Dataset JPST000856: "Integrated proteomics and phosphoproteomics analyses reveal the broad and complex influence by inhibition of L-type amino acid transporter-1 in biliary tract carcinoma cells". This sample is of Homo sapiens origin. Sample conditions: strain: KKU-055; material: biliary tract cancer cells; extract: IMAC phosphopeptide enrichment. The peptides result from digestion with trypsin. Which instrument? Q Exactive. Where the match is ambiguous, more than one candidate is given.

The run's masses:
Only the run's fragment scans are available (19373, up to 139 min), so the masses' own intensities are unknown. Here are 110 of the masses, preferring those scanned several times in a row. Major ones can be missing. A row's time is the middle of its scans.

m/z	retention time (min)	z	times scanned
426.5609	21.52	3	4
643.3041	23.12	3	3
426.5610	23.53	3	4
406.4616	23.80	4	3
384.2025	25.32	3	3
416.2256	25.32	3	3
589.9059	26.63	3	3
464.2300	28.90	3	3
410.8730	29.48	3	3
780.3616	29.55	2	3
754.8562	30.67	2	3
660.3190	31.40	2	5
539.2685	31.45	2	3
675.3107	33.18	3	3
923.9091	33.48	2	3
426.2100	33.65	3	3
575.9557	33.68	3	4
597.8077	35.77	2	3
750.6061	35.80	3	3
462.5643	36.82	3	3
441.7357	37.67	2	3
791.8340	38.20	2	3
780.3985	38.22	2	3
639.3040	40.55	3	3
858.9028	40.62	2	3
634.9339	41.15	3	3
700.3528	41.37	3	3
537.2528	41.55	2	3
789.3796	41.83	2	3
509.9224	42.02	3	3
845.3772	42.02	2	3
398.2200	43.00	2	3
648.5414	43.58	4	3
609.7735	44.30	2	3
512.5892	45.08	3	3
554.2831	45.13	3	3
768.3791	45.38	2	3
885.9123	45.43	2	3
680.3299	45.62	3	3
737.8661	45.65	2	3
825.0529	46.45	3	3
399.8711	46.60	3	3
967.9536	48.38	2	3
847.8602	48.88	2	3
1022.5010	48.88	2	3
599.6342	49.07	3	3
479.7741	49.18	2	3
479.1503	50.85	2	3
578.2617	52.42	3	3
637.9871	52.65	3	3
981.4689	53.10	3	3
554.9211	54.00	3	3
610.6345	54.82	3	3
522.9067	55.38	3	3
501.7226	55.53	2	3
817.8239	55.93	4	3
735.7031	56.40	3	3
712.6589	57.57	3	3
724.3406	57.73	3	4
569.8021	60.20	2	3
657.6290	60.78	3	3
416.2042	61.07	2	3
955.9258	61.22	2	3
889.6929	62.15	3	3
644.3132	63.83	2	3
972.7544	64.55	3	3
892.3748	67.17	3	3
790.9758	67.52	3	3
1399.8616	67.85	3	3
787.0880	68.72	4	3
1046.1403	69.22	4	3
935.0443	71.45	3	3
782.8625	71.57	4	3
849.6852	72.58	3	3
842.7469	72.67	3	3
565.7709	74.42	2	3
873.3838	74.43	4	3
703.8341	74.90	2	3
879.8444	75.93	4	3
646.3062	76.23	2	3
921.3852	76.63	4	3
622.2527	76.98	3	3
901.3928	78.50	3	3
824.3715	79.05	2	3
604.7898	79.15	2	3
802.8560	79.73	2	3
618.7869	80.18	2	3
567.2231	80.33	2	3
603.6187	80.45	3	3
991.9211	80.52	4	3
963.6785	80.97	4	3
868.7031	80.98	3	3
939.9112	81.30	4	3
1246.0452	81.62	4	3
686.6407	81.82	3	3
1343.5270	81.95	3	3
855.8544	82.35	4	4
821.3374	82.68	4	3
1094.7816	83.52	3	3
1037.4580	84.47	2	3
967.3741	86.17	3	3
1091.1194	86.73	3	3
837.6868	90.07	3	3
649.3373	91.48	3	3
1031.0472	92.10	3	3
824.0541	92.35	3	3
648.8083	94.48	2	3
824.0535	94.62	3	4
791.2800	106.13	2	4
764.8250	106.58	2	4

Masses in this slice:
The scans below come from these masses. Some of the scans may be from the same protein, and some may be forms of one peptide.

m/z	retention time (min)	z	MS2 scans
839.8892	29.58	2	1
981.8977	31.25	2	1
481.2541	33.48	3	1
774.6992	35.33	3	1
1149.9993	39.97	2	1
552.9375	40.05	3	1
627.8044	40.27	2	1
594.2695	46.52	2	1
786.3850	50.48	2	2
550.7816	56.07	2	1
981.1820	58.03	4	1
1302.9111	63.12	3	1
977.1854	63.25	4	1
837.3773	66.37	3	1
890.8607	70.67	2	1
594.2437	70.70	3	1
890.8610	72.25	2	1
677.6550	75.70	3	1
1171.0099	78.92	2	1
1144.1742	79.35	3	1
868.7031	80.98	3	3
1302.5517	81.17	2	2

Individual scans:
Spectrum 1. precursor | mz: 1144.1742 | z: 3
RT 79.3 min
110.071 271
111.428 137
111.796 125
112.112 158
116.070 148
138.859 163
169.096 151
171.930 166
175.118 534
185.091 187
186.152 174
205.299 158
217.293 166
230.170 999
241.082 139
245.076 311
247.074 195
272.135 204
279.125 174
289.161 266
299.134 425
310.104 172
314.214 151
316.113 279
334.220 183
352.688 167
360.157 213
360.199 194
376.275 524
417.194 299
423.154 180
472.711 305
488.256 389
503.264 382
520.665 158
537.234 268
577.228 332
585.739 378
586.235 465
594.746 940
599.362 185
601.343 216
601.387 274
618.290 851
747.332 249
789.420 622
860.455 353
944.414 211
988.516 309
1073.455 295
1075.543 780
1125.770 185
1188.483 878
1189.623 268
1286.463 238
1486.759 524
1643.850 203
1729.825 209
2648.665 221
Candidate peptides:
1) (+229.16)-SGEDES(+79.97)QEDVLMDEAPSNLSQASTLQANR (very high, 99%)
Fragment annotation:
169.096  int. AP
175.118  y1
185.091  int. PS
230.170  cleaved tag
245.076  int. ED
247.074  int. MD
272.135  y2-NH3
289.161  y2
299.134  int. PSN
316.113  int. DEA
360.157  int. LMD
360.199  y3
488.256  y4
503.264  b3
601.343  y5
618.290  b4
747.332  b5
789.420  y7
860.455  y8
944.414  b7-H3PO4
988.516  y9
1073.455  b8-H3PO4
1075.543  y10
1188.483  b9-H3PO4
1286.463  b9
1486.759  y14

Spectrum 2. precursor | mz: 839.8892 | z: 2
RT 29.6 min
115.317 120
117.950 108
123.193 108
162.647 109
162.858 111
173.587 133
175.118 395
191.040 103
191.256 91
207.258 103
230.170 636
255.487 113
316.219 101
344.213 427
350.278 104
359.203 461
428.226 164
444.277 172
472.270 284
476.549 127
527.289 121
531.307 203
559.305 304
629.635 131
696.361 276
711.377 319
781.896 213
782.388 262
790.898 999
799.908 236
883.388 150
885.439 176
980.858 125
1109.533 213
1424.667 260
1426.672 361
Candidate peptides:
1) (+229.16)-NQSHSSPSVS(+79.97)PSR (high, 95%)
Fragment annotation:
175.118  y1
230.170  cleaved tag
316.219  a1
344.213  b1
359.203  y3
428.226  y4-H3PO4
444.277  a2
472.270  b2
527.289  y5-H3PO4
531.307  a3
559.305  b3
696.361  b4
711.377  y7-H3PO4
790.898  p-H3PO4 2+
885.439  y9-H3PO4
1109.533  y11-H3PO4

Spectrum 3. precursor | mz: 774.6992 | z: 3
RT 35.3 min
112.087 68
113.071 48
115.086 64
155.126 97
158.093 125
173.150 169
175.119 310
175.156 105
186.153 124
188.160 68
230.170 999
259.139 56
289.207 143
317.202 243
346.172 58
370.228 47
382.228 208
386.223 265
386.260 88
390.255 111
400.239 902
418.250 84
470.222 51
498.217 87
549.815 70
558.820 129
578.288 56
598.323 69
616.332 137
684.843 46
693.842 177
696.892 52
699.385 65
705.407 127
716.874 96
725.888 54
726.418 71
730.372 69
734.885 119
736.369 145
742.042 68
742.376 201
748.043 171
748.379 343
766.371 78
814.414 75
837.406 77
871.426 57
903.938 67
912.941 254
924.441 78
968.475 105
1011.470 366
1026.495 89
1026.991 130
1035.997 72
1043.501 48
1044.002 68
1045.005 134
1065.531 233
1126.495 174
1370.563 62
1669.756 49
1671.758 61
Candidate peptides:
1) (+229.16)-ST(+79.97)PK(+229.16)EDDSSASTSQSTR (very high, 98%)
Fragment annotation:
112.087  Imm-R-NH3
158.093  y1-NH3
175.119  y1
230.170  cleaved tag
259.139  y2-NH3
289.207  a1
317.202  b1
346.172  y3-NH3
400.239  b2-H3PO4
470.222  a2
498.217  b2
549.815  b6-H3PO4 2+
578.288  y5
699.385  int. PK(+229.16)ED
742.042  p-H3PO4 3+
766.371  y7
814.414  int. PK(+229.16)EDD
837.406  y8
903.938  y15-H2O 2+
912.941  y15 2+
924.441  y9
1011.470  y10
1126.495  y11
1370.563  y13

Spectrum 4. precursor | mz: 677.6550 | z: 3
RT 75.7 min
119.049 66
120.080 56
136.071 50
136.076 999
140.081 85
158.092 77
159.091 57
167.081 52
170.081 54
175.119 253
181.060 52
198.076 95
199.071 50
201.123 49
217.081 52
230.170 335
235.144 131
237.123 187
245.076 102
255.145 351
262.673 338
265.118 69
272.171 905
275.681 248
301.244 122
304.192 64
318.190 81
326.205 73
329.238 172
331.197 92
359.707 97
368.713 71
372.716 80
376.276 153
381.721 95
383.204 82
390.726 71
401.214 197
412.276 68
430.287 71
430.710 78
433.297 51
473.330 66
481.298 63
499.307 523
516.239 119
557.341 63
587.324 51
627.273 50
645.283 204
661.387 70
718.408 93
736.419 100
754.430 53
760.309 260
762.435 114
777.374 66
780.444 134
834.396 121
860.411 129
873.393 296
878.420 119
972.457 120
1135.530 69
Candidate peptides:
1) (+229.16)-VTS(+79.97)PTTYVLDEDEPR (high, 95%)
Fragment annotation:
136.076  Imm-Y
158.092  y1-NH3
175.119  y1
217.081  int. DE-CO
230.170  cleaved tag
237.123  int. TY-CO
245.076  int. DE
255.145  y2-NH3
265.118  int. TY
272.171  y2
301.244  a1
329.238  b1
383.204  y3-H2O
401.214  y3
412.276  b2-H2O
430.287  b2
499.307  b3-H3PO4
516.239  y4
627.273  y5-H2O
645.283  y5
760.309  y6
777.374  b5-H2O
873.393  y7
878.420  b6-H2O
972.457  y8
1135.530  y9

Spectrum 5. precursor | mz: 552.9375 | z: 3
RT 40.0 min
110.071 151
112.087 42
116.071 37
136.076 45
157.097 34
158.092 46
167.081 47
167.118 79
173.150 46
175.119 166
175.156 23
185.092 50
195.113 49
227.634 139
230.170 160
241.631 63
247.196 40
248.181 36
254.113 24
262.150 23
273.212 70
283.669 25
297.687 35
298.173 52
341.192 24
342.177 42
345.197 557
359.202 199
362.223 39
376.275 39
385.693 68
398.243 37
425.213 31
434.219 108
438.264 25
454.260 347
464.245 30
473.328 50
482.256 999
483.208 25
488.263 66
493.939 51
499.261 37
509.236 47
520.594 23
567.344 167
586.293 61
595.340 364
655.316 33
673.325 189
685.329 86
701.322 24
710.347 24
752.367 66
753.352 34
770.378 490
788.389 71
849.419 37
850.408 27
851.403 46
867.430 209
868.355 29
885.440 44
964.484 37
Candidate peptides:
1) (+229.16)-DHLPPPSSAS(+79.97)PSR (high, 90%)
2) (+229.16)-DHLPPPSS(+79.97)ASPSR (very low, 5%)
Fragment annotation (first sequence):
110.071  Imm-H
112.087  Imm-R-NH3
157.097  int. PS-CO
158.092  y1-NH3
167.081  int. PS-H2O
167.118  int. PP-CO
175.119  y1
185.092  int. PS
195.113  int. PP
230.170  cleaved tag
241.631  b2 2+
262.150  y2
298.173  b3 2+
341.192  y3-H2O
342.177  y3-NH3
345.197  b1
359.202  y3
385.693  y8-H3PO4 2+
434.219  y9-H3PO4 2+
454.260  a2
464.245  b2-H2O
482.256  b2
483.208  y9 2+
499.261  y5-H3PO4
567.344  a3
586.293  y6-H3PO4
595.340  b3
673.325  y7-H3PO4
770.378  y8-H3PO4
867.430  y9-H3PO4
868.355  y8
964.484  y10-H3PO4

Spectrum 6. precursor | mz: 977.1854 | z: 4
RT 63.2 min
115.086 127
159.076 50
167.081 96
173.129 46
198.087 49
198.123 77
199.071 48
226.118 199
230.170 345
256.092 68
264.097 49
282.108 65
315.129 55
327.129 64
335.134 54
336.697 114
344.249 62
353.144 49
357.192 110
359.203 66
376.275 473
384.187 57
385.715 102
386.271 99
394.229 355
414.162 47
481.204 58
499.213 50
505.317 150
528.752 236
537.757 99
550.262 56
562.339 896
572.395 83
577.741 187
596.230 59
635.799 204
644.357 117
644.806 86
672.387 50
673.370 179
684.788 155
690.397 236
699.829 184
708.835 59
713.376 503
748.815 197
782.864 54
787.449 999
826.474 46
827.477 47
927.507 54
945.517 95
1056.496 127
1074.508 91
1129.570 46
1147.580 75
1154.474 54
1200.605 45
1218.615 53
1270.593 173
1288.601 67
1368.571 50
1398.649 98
Candidate peptides:
1) (+229.16)-REES(+79.97)PMDVDQPS(+79.97)PSAQDTQSIASDGTPQGEK(+229.16) (low, 55%)
2) (+229.16)-REES(+79.97)PMDVDQPSPS(+79.97)AQDTQSIASDGTPQGEK(+229.16) (very low, 15%)
3) (+229.16)-REES(+79.97)PMDVDQPSPSAQDTQS(+79.97)IASDGTPQGEK(+229.16) (very low, 10%)
4) (+229.16)-REES(+79.97)PMDVDQPSPSAQDT(+79.97)QSIASDGTPQGEK(+229.16) (very low, 5%)
Fragment annotation (first sequence):
159.076  int. SA
198.123  int. QP-CO
226.118  int. QP
230.170  cleaved tag
315.129  int. AQD
336.697  y4-H2O 2+
357.192  b4-H3PO4 2+
376.275  y1
384.187  int. PSAQ
385.715  y5-NH3 2+
386.271  b1
394.229  y5 2+
499.213  int. PSAQD
505.317  y2
528.752  b7-H3PO4 2+
562.339  y3
577.741  b7 2+
635.799  b9-H3PO4 2+
644.357  b3
672.387  y4-H2O
673.370  y4-NH3
684.788  b9 2+
690.397  y4
699.829  b10-H3PO4 2+
713.376  b4-H3PO4
748.815  b10 2+
787.449  y5
927.507  y7-H2O
945.517  y7
1056.496  b7-H3PO4
1129.570  y9-H2O
1147.580  y9
1154.474  b7
1200.605  y10-H2O
1218.615  y10
1270.593  b9-H3PO4
1368.571  b9
1398.649  b10-H3PO4

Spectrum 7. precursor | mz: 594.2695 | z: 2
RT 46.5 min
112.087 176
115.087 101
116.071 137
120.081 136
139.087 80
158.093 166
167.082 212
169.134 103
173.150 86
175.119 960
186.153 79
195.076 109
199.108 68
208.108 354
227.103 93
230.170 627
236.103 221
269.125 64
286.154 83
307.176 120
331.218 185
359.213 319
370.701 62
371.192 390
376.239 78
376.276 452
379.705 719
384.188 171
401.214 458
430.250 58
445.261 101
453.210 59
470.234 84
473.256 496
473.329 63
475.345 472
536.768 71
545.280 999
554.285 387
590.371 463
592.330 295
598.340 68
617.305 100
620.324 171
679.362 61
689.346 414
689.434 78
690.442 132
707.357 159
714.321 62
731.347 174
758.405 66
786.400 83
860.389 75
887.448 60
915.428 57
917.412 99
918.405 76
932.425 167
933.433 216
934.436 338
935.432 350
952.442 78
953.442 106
Candidate peptides:
1) (+229.16)-ENFS(+79.97)PER (very high, 99%)
Fragment annotation:
112.087  Imm-R-NH3
120.081  Imm-F
158.093  y1-NH3
175.119  y1
199.108  int. PE-CO
227.103  int. PE
230.170  cleaved tag
286.154  y2-H2O
331.218  a1
359.213  b1
384.188  y3-NH3
401.214  y3
445.261  a2
470.234  y4-H3PO4
473.256  b2
545.280  p-H3PO4 2+
592.330  a3
617.305  y5-H3PO4
620.324  b3
689.346  b4-H3PO4
731.347  y6-H3PO4
786.400  b5-H3PO4

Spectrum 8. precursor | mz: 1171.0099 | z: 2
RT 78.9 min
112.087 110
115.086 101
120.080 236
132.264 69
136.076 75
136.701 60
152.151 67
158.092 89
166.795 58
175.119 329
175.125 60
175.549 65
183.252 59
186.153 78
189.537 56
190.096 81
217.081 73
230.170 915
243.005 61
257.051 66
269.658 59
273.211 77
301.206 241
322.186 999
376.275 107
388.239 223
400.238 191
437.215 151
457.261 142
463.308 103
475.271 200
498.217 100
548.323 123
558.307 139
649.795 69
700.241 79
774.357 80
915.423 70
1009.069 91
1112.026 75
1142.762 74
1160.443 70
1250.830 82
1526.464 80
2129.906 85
Candidate peptides:
1) (+229.16)-ASST(+79.97)PSSETQEEFVDDFR (low, 55%)
2) (+229.16)-ASSTPS(+79.97)SETQEEFVDDFR (very low, 10%)
3) (+229.16)-ASSTPSS(+79.97)ETQEEFVDDFR (very low, 10%)
4) (+229.16)-ASSTPSSET(+79.97)QEEFVDDFR (very low, 5%)
Fragment annotation (first sequence):
112.087  Imm-R-NH3
120.080  Imm-F
158.092  y1-NH3
175.119  y1
217.081  int. SE
230.170  cleaved tag
273.211  a1
301.206  b1
322.186  y2
388.239  b2
437.215  y3
457.261  b3-H2O
475.271  b3
558.307  b4-H3PO4

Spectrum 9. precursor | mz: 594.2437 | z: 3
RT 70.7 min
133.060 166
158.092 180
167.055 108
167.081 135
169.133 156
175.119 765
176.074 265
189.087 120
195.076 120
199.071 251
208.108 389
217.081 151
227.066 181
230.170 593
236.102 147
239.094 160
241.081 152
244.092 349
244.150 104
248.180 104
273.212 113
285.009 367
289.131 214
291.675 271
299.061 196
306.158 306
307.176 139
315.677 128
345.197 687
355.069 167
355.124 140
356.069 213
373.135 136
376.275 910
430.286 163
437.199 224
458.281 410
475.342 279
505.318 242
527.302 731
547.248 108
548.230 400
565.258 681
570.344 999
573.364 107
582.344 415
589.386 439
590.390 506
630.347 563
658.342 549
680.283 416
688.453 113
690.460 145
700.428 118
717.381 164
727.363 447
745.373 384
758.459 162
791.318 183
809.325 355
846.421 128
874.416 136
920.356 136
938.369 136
Candidate peptides:
1) (+229.16)-DLS(+79.97)MSEEDQMMR (high, 90%)
2) (+229.16)-DLSMS(+79.97)EEDQMMR (very low, 10%)
Fragment annotation (first sequence):
158.092  y1-NH3
175.119  y1
230.170  cleaved tag
289.131  y2-NH3
306.158  y2
345.197  b1
355.124  int. EDQ-H2O
373.135  int. EDQ
430.286  a2
437.199  y3
458.281  b2
527.302  b3-H3PO4
547.248  y4-H2O
548.230  y4-NH3
565.258  y4
658.342  b4-H3PO4
680.283  y5
745.373  b5-H3PO4
791.318  y6-H2O
809.325  y6
874.416  b6-H3PO4
920.356  y7-H2O
938.369  y7

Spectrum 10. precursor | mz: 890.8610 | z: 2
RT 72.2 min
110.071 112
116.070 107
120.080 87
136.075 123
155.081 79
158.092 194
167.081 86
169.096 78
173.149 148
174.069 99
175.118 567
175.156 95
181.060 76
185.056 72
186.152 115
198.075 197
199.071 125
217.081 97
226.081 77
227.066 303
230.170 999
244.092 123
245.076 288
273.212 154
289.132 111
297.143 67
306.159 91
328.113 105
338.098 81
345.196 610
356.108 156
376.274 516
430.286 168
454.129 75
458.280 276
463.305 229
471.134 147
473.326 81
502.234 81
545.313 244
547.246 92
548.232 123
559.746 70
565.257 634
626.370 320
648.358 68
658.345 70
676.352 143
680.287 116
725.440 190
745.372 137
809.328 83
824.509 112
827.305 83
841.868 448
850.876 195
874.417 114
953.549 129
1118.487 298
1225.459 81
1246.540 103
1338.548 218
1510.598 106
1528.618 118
Same neutral mass as scan 9, in a different charge state, but 2 min later. A modification may sit on another residue here, which would move the fragments between the two sites. The peaks in common include scan 9's b1, b2, y1, y2, y4, y5 and y6.
Candidate peptides:
1) (+229.16)-DLSMS(+79.97)EEDQMMR (very high, 99%)
Fragment annotation:
158.092  y1-NH3
175.118  y1
217.081  int. ED-CO
227.066  int. ED-H2O
230.170  cleaved tag
244.092  int. DQ
245.076  int. ED
289.132  y2-NH3
306.159  y2
345.196  b1
430.286  a2
458.280  b2
545.313  b3
547.246  y4-H2O
548.232  y4-NH3
565.257  y4
648.358  a4
658.345  b4-H2O
676.352  b4
680.287  y5
745.372  b5-H3PO4
809.328  y6
841.868  p-H3PO4 2+
874.417  b6-H3PO4
1118.487  b8-H3PO4
1225.459  y10-H3PO4
1246.540  b9-H3PO4
1338.548  y11-H3PO4

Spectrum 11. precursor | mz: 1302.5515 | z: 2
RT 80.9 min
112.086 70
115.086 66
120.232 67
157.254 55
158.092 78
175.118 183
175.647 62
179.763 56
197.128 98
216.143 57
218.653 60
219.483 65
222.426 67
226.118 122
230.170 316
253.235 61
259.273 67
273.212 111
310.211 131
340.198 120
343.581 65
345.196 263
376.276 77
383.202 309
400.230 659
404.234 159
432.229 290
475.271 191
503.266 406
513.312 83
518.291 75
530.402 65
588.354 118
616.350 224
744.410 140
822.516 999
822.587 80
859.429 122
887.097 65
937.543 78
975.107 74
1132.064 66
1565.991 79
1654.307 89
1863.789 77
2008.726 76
Candidate peptides:
1) (+229.16)-DSALQDT(+79.97)DDS(+79.97)DDDPVLIPGAR (very high, 99%)
Fragment annotation:
112.086  Imm-R-NH3
158.092  y1-NH3
175.118  y1
197.128  int. PV
226.118  int. PGA
230.170  cleaved tag
310.211  int. PVL
345.196  b1
383.202  y4-NH3
400.230  y4
404.234  a2
432.229  b2
475.271  a3
503.266  b3
513.312  y5
588.354  a4
616.350  b4
744.410  b5
822.516  y8
859.429  b6
937.543  y9

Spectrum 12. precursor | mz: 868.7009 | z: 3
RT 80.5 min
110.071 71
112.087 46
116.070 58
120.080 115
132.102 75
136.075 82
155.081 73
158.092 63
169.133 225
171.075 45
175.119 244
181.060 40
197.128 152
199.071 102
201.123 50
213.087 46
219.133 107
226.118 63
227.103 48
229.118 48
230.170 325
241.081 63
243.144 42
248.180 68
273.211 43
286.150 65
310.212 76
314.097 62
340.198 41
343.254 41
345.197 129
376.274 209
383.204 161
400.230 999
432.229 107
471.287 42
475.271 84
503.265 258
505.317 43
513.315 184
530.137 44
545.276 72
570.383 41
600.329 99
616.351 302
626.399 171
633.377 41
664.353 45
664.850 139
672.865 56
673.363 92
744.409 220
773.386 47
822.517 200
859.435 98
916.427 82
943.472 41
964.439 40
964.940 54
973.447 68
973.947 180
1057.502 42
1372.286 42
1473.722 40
The same neutral mass as scan 11, at another charge and at about the same time. Shared peaks include scan 11's b3, b4, b5, b6, y1, y4, y5 and y8.
Candidate peptides:
1) (+229.16)-DSALQDT(+79.97)DDS(+79.97)DDDPVLIPGAR (very high, 99%)
Fragment annotation:
112.087  Imm-R-NH3
155.081  int. PG
158.092  y1-NH3
169.133  int. PV-CO
175.119  y1
197.128  int. PV
213.087  int. DP
226.118  int. PGA
230.170  cleaved tag
286.150  y3-NH3
310.212  int. PVL
345.197  b1
383.204  y4-NH3
400.230  y4
432.229  b2
475.271  a3
503.265  b3
513.315  y5
616.351  b4
626.399  y6
744.409  b5
822.517  y8
859.435  b6
1057.502  b8-H3PO4

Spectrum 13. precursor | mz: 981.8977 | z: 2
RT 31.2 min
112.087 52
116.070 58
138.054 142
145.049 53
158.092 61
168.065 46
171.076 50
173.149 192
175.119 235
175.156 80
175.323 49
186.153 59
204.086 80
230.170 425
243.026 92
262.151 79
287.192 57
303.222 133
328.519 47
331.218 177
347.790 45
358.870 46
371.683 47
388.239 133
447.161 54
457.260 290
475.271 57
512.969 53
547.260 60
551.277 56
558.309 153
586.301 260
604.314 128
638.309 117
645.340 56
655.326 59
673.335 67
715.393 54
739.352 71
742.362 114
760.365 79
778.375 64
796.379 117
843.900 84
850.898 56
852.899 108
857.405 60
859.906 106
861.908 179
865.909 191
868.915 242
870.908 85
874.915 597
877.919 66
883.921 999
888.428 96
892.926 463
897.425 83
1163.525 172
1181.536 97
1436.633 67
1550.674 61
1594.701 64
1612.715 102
Candidate peptides:
1) (+229.16)-TGSES(+79.97)SQT(+79.97)GTSTTSSR (low, 40%)
2) (+229.16)-TGSESS(+79.97)QT(+79.97)GTSTTSSR (very low, 25%)
3) (+229.16)-TGSES(+79.97)S(+79.97)QTGTSTTSSR (very low, 20%)
Fragment annotation (first sequence):
112.087  Imm-R-NH3
158.092  y1-NH3
175.119  y1
230.170  cleaved tag
262.151  y2
303.222  a1
331.218  b1
388.239  b2
457.260  b3-H2O
475.271  b3
551.277  y5
586.301  b4-H2O
604.314  b4
638.309  y6
673.335  b5-H3PO4
739.352  y7
760.365  b6-H3PO4
778.375  y8-H2O
796.379  y8
888.428  b7-H3PO4

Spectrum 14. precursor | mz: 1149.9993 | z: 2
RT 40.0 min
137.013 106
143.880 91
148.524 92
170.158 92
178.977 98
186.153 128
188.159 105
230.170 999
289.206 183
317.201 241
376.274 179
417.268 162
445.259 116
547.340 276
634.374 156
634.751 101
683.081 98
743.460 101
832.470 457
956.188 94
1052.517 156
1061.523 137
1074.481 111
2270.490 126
Candidate peptides:
1) (+229.16)-SQSS(+79.97)DTEQQS(+79.97)PTSGGGK(+229.16) (low, 40%)
2) (+229.16)-SQS(+79.97)SDTEQQS(+79.97)PTSGGGK(+229.16) (very low, 35%)
3) (+229.16)-SQSSDT(+79.97)EQQS(+79.97)PTSGGGK(+229.16) (very low, 10%)
Fragment annotation (first sequence):
230.170  cleaved tag
289.206  a1
317.201  b1
376.274  y1
417.268  a2
445.259  b2
547.340  y4
634.374  y5
832.470  y7
1074.481  b8-H3PO4

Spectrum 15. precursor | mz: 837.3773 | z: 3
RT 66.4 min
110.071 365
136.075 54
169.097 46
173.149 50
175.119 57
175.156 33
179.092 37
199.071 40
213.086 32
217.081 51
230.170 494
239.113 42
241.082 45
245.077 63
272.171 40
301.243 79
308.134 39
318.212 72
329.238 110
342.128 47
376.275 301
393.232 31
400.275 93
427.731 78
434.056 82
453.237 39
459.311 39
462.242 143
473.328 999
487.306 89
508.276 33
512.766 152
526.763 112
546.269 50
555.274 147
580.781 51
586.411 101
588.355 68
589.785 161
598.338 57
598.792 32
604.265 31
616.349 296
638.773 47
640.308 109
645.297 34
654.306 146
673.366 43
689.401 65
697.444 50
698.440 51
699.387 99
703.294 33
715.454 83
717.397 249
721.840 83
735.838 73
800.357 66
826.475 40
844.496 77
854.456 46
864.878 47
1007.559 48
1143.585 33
Candidate peptides:
1) (+229.16)-VASETHS(+79.97)EGS(+79.97)EYEELPK(+229.16) (very high, 99%)
Fragment annotation:
110.071  Imm-H
136.075  Imm-Y
199.071  int. SE-H2O
217.081  int. SE
230.170  cleaved tag
239.113  int. TH
301.243  a1
329.238  b1
376.275  y1
400.275  b2
427.731  b6 2+
459.311  a3
462.242  b7-H3PO4 2+
473.328  y2
487.306  b3
526.763  b8-H3PO4 2+
555.274  b9-H3PO4 2+
586.411  y3
588.355  a4
598.338  b4-H2O
604.265  b9 2+
616.349  b4
638.773  b10-H3PO4 2+
689.401  a5
697.444  y4-H2O
699.387  b5-H2O
703.294  b11-H3PO4 2+
715.454  y4
717.397  b5
844.496  y5
854.456  b6
1007.559  y6

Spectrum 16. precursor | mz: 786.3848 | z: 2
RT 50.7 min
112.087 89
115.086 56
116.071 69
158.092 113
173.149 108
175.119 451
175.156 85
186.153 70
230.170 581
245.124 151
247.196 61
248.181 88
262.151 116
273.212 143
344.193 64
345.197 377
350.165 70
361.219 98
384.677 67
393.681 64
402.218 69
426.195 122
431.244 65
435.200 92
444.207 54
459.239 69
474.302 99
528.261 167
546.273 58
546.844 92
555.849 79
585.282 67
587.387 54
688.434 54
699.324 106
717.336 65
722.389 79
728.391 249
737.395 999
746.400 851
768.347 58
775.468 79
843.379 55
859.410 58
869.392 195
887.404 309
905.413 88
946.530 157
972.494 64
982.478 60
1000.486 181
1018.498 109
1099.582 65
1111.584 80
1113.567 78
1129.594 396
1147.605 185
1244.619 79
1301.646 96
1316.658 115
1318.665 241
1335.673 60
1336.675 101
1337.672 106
Candidate peptides:
1) (+229.16)-DGGS(+79.97)GNSTIIVSR (high, 90%)
2) (+229.16)-DGGSGNS(+79.97)TIIVSR (very low, 10%)
Fragment annotation (first sequence):
112.087  Imm-R-NH3
158.092  y1-NH3
175.119  y1
230.170  cleaved tag
245.124  y2-NH3
262.151  y2
344.193  y3-NH3
345.197  b1
361.219  y3
402.218  b2
431.244  a3
459.239  b3
474.302  y4
528.261  b4-H3PO4
585.282  b5-H3PO4
587.387  y5
688.434  y6
699.324  b6-H3PO4
737.395  p-H3PO4 2+
775.468  y7
887.404  b8-H3PO4
946.530  y9
1000.486  b9-H3PO4
1113.567  b10-H3PO4
1129.594  y12-H3PO4

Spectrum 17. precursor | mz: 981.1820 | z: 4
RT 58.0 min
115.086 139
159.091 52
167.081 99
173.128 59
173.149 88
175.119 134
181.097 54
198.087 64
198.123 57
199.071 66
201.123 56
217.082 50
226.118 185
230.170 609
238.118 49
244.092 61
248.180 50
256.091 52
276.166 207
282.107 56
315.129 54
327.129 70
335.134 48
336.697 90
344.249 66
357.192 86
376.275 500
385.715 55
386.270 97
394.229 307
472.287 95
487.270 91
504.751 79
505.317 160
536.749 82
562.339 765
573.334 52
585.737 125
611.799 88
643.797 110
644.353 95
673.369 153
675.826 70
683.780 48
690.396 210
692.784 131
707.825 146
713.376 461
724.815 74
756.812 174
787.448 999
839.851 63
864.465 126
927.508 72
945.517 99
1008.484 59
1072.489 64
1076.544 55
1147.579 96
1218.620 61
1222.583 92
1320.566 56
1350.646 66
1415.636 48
Candidate peptides:
1) (+229.16)-REES(+79.97)PM(+15.99)DVDQPS(+79.97)PSAQDTQSIASDGTPQGEK(+229.16) (high, 90%)
Fragment annotation:
173.128  int. SI-CO
198.123  int. QP-CO
199.071  int. DT-H2O
201.123  int. SI
217.082  int. DT
226.118  int. QP
230.170  cleaved tag
244.092  int. DQ
315.129  int. AQD
336.697  y4-H2O 2+
357.192  b4-H3PO4 2+
376.275  y1
385.715  y5-NH3 2+
386.270  b1
394.229  y5 2+
505.317  y2
536.749  b7-H3PO4 2+
562.339  y3
585.737  b7 2+
643.797  b9-H3PO4 2+
644.353  b3
673.369  y4-NH3
683.780  b9-H2O 2+
690.396  y4
692.784  b9 2+
707.825  b10-H3PO4 2+
713.376  b4-H3PO4
756.812  b10 2+
787.448  y5
839.851  b12-H3PO4 2+
927.508  y7-H2O
945.517  y7
1072.489  b7-H3PO4
1147.579  y9
1218.620  y10
1320.566  b9-CH4SO

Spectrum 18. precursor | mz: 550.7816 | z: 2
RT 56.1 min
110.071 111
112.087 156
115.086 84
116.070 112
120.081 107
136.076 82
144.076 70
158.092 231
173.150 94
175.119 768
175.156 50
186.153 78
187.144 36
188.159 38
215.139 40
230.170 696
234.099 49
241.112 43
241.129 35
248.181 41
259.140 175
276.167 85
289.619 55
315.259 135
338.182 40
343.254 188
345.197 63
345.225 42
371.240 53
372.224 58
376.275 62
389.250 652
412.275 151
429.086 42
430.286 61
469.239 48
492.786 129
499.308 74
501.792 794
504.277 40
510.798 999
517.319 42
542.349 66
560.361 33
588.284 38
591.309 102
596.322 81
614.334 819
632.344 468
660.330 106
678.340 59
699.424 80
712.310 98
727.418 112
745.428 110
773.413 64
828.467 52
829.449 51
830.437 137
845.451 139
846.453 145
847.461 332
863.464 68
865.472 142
Candidate peptides:
1) (+229.16)-LS(+79.97)SDLTR (moderate, 80%)
2) (+229.16)-LSS(+79.97)DLTR (very low, 15%)
Fragment annotation (first sequence):
112.087  Imm-R-NH3
158.092  y1-NH3
175.119  y1
187.144  int. LT-CO
215.139  int. LT
230.170  cleaved tag
259.140  y2-NH3
276.167  y2
315.259  a1
343.254  b1
371.240  y3-H2O
372.224  y3-NH3
389.250  y3
412.275  b2-H3PO4
499.308  b3-H3PO4
501.792  p-H3PO4 2+
504.277  y4
591.309  y5
614.334  b4-H3PO4
660.330  y6-H3PO4
712.310  b4
727.418  b5-H3PO4
828.467  b6-H3PO4

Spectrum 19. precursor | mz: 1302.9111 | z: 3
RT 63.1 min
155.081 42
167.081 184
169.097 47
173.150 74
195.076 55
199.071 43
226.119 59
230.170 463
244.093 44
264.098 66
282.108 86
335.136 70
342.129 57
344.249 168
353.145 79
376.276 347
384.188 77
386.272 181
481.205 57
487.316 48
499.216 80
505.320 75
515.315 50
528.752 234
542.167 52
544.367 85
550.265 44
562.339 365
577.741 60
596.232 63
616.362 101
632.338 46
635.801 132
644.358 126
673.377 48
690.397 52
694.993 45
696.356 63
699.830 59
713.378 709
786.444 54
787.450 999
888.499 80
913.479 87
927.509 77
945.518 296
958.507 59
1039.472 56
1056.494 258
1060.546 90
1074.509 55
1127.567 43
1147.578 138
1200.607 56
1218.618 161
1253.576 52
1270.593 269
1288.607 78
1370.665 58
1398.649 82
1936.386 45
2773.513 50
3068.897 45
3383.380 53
Candidate peptides:
1) (+229.16)-REES(+79.97)PMDVDQPS(+79.97)PSAQDTQSIASDGTPQGEK(+229.16) as its M+1 isotope (low, 60%)
2) (+229.16)-REES(+79.97)PMDVDQPSPS(+79.97)AQDTQSIASDGTPQGEK(+229.16) as its M+1 isotope (very low, 15%)
3) (+229.16)-REES(+79.97)PMDVDQPSPSAQDTQS(+79.97)IASDGTPQGEK(+229.16) as its M+1 isotope (very low, 15%)
4) (+229.16)-REES(+79.97)PMDVDQPSPSAQDT(+79.97)QSIASDGTPQGEK(+229.16) as its M+1 isotope (very low, 10%)
Fragment annotation (first sequence):
226.119  int. QP
230.170  cleaved tag
244.093  int. DQ
376.276  y1
384.188  int. PSAQ
386.272  b1
487.316  a2
499.216  int. PSAQD
505.320  y2
515.315  b2
528.752  b7-H3PO4 2+
562.339  y3
577.741  b7 2+
616.362  a3
635.801  b9-H3PO4 2+
644.358  b3
673.377  y4-NH3
690.397  y4
699.830  b10-H3PO4 2+
713.378  b4-H3PO4
787.450  y5
888.499  y6
927.509  y7-H2O
945.518  y7
1056.494  b7-H3PO4
1060.546  y8
1147.578  y9
1200.607  y10-H2O
1218.618  y10
1270.593  b9-H3PO4
1398.649  b10-H3PO4
3383.380  b29-H2O

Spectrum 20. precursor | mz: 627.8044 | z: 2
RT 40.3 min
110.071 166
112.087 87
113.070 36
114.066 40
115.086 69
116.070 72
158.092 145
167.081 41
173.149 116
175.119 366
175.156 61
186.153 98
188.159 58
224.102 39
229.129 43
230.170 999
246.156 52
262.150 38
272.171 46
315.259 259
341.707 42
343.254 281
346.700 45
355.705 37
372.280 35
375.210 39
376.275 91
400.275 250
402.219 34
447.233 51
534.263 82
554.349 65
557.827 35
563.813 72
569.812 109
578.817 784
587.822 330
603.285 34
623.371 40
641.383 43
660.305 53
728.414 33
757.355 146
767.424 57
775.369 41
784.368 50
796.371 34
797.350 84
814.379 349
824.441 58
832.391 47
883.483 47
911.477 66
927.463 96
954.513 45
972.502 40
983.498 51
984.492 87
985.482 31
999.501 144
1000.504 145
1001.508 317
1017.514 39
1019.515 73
Candidate peptides:
1) (+229.16)-LGPGS(+79.97)SGGSAR (moderate, 80%)
2) (+229.16)-LGPGSS(+79.97)GGSAR (very low, 20%)
Fragment annotation (first sequence):
112.087  Imm-R-NH3
158.092  y1-NH3
175.119  y1
229.129  y2-NH3
230.170  cleaved tag
246.156  y2
315.259  a1
343.254  b1
372.280  a2
400.275  b2
447.233  y5
534.263  y6
554.349  b4
578.817  p-H3PO4 2+
603.285  y7-H3PO4
623.371  b5-H3PO4
660.305  y8-H3PO4
757.355  y9-H3PO4
767.424  b7-H3PO4
814.379  y10-H3PO4
824.441  b8-H3PO4
911.477  b9-H3PO4

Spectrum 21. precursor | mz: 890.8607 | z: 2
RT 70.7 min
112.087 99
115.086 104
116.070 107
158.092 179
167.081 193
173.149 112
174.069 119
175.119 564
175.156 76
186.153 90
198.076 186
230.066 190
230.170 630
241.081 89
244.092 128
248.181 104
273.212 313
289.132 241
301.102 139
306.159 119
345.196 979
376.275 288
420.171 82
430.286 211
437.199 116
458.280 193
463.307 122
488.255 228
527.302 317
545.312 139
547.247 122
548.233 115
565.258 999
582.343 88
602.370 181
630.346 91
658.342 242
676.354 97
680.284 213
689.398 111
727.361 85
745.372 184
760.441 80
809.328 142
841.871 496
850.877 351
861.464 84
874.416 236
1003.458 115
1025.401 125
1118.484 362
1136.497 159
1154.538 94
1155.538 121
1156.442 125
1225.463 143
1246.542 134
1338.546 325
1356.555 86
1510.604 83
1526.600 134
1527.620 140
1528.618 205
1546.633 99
Same precursor as scan 10, but 2 min earlier. A modification may sit on another residue here, which would move the fragments between the two sites. Shared peaks include scan 10's b1, b2, y1, y2, y4, y5 and y6.
Candidate peptides:
1) (+229.16)-DLS(+79.97)MSEEDQMMR (moderate, 75%)
2) (+229.16)-DLSMS(+79.97)EEDQMMR (very low, 25%)
Fragment annotation (first sequence):
112.087  Imm-R-NH3
158.092  y1-NH3
175.119  y1
230.170  cleaved tag
244.092  int. DQ
289.132  y2-NH3
306.159  y2
345.196  b1
420.171  y3-NH3
430.286  a2
437.199  y3
458.280  b2
527.302  b3-H3PO4
547.247  y4-H2O
548.233  y4-NH3
565.258  y4
658.342  b4-H3PO4
680.284  y5
745.372  b5-H3PO4
809.328  y6
841.871  p-H3PO4 2+
874.416  b6-H3PO4
1003.458  b7-H3PO4
1025.401  y8
1118.484  b8-H3PO4
1156.442  y9
1225.463  y10-H3PO4
1246.542  b9-H3PO4
1338.546  y11-H3PO4

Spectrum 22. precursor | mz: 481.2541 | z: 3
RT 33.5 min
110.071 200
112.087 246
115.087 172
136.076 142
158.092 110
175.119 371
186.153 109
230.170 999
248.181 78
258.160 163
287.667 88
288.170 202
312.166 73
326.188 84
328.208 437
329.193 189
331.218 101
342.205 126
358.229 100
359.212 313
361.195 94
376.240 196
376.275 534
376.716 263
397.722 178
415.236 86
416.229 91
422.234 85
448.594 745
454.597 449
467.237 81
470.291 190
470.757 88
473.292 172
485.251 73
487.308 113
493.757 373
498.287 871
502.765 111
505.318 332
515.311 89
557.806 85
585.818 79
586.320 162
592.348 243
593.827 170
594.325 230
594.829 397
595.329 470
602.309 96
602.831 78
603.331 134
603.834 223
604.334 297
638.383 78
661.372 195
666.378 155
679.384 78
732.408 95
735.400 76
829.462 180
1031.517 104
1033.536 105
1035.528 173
Candidate peptides:
1) (+229.16)-ERPAS(+79.97)SEK(+229.16) (very high, 98%)
Fragment annotation:
112.087  Imm-R-NH3
230.170  cleaved tag
258.160  b2 2+
331.218  a1
342.205  b4 2+
359.212  b1
376.275  y1
376.716  b5-H3PO4 2+
415.236  y6-H3PO4 2+
448.594  p-H3PO4 3+
487.308  y2-H2O
498.287  b2-NH3
505.318  y2
515.311  b2
592.348  y3
661.372  y4-H3PO4
666.378  b4-NH3
732.408  y5-H3PO4
829.462  y6-H3PO4

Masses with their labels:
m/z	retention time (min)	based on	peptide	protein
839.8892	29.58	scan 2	(+229.16)-NQSHSSPSVS(+79.97)PSR	RBBP6
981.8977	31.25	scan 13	(+229.16)-TGSES(+79.97)SQT(+79.97)GTSTTSSR (site uncertain)	EIF4B
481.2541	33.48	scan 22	(+229.16)-ERPAS(+79.97)SEK(+229.16)	DIDO1
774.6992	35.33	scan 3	(+229.16)-ST(+79.97)PK(+229.16)EDDSSASTSQSTR	EIF4B
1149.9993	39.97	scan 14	(+229.16)-SQSS(+79.97)DTEQQS(+79.97)PTSGGGK(+229.16) (site uncertain)	EIF4B
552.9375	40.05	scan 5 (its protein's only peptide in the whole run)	(+229.16)-DHLPPPSSAS(+79.97)PSR (site uncertain)	UVSSA (rests on one peptide)
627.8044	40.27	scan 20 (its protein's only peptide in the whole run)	(+229.16)-LGPGS(+79.97)SGGSAR (site uncertain)	TMEM11 (rests on one peptide)
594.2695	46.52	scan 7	(+229.16)-ENFS(+79.97)PER	RBBP6
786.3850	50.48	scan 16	(+229.16)-DGGS(+79.97)GNSTIIVSR (site uncertain)	HUWE1
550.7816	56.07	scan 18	(+229.16)-LS(+79.97)SDLTR (site uncertain)	RBBP6 (or a close relative)
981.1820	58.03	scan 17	(+229.16)-REES(+79.97)PM(+15.99)DVDQPS(+79.97)PSAQDTQSIASDGTPQGEK(+229.16)	HUWE1
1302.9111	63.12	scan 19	(+229.16)-REES(+79.97)PMDVDQPS(+79.97)PSAQDTQSIASDGTPQGEK(+229.16) as its M+1 isotope (site uncertain)	HUWE1
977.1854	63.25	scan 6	(+229.16)-REES(+79.97)PMDVDQPS(+79.97)PSAQDTQSIASDGTPQGEK(+229.16) (site uncertain)	HUWE1
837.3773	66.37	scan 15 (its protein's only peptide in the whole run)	(+229.16)-VASETHS(+79.97)EGS(+79.97)EYEELPK(+229.16)	PRRC2B (rests on one peptide)
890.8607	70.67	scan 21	(+229.16)-DLS(+79.97)MSEEDQMMR (site uncertain)	HUWE1
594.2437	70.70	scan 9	(+229.16)-DLS(+79.97)MSEEDQMMR (site uncertain)	HUWE1
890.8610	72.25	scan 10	(+229.16)-DLSMS(+79.97)EEDQMMR	HUWE1
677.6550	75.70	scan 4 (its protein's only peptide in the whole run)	(+229.16)-VTS(+79.97)PTTYVLDEDEPR	AGTPBP1 (rests on one peptide)
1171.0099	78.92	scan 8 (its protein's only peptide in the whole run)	(+229.16)-ASST(+79.97)PSSETQEEFVDDFR (site uncertain)	CLIP1 (rests on one peptide)
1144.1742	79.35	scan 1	(+229.16)-SGEDES(+79.97)QEDVLMDEAPSNLSQASTLQANR	HUWE1
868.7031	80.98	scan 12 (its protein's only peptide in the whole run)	(+229.16)-DSALQDT(+79.97)DDS(+79.97)DDDPVLIPGAR	DCAF6 (rests on one peptide)
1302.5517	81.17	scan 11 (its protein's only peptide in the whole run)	(+229.16)-DSALQDT(+79.97)DDS(+79.97)DDDPVLIPGAR	DCAF6 (rests on one peptide)

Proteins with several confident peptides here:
- Scans 1, 6, 9, 10, 16, 17, 19 and 21: 4 peptides of E3 ubiquitin-protein ligase HUWE1 (HUWE1, Q7Z6Z7). These scans cover residues 1366-1377, 2359-2400 and 3805-3835 of its 4374 residues.
- Scans 2, 7 and 18: 3 peptides of E3 ubiquitin-protein ligase RBBP6 (RBBP6, Q7Z6E9). These scans cover residues 858-864, 1624-1630 and 1690-1702 of its 1792 residues. 1 of the peptides could also come from a close relative.
- Scans 3, 13 and 14: 3 peptides of Eukaryotic translation initiation factor 4B (EIF4B, P23588). These scans cover residues 340-356, 420-435 and 495-511 of its 611 residues.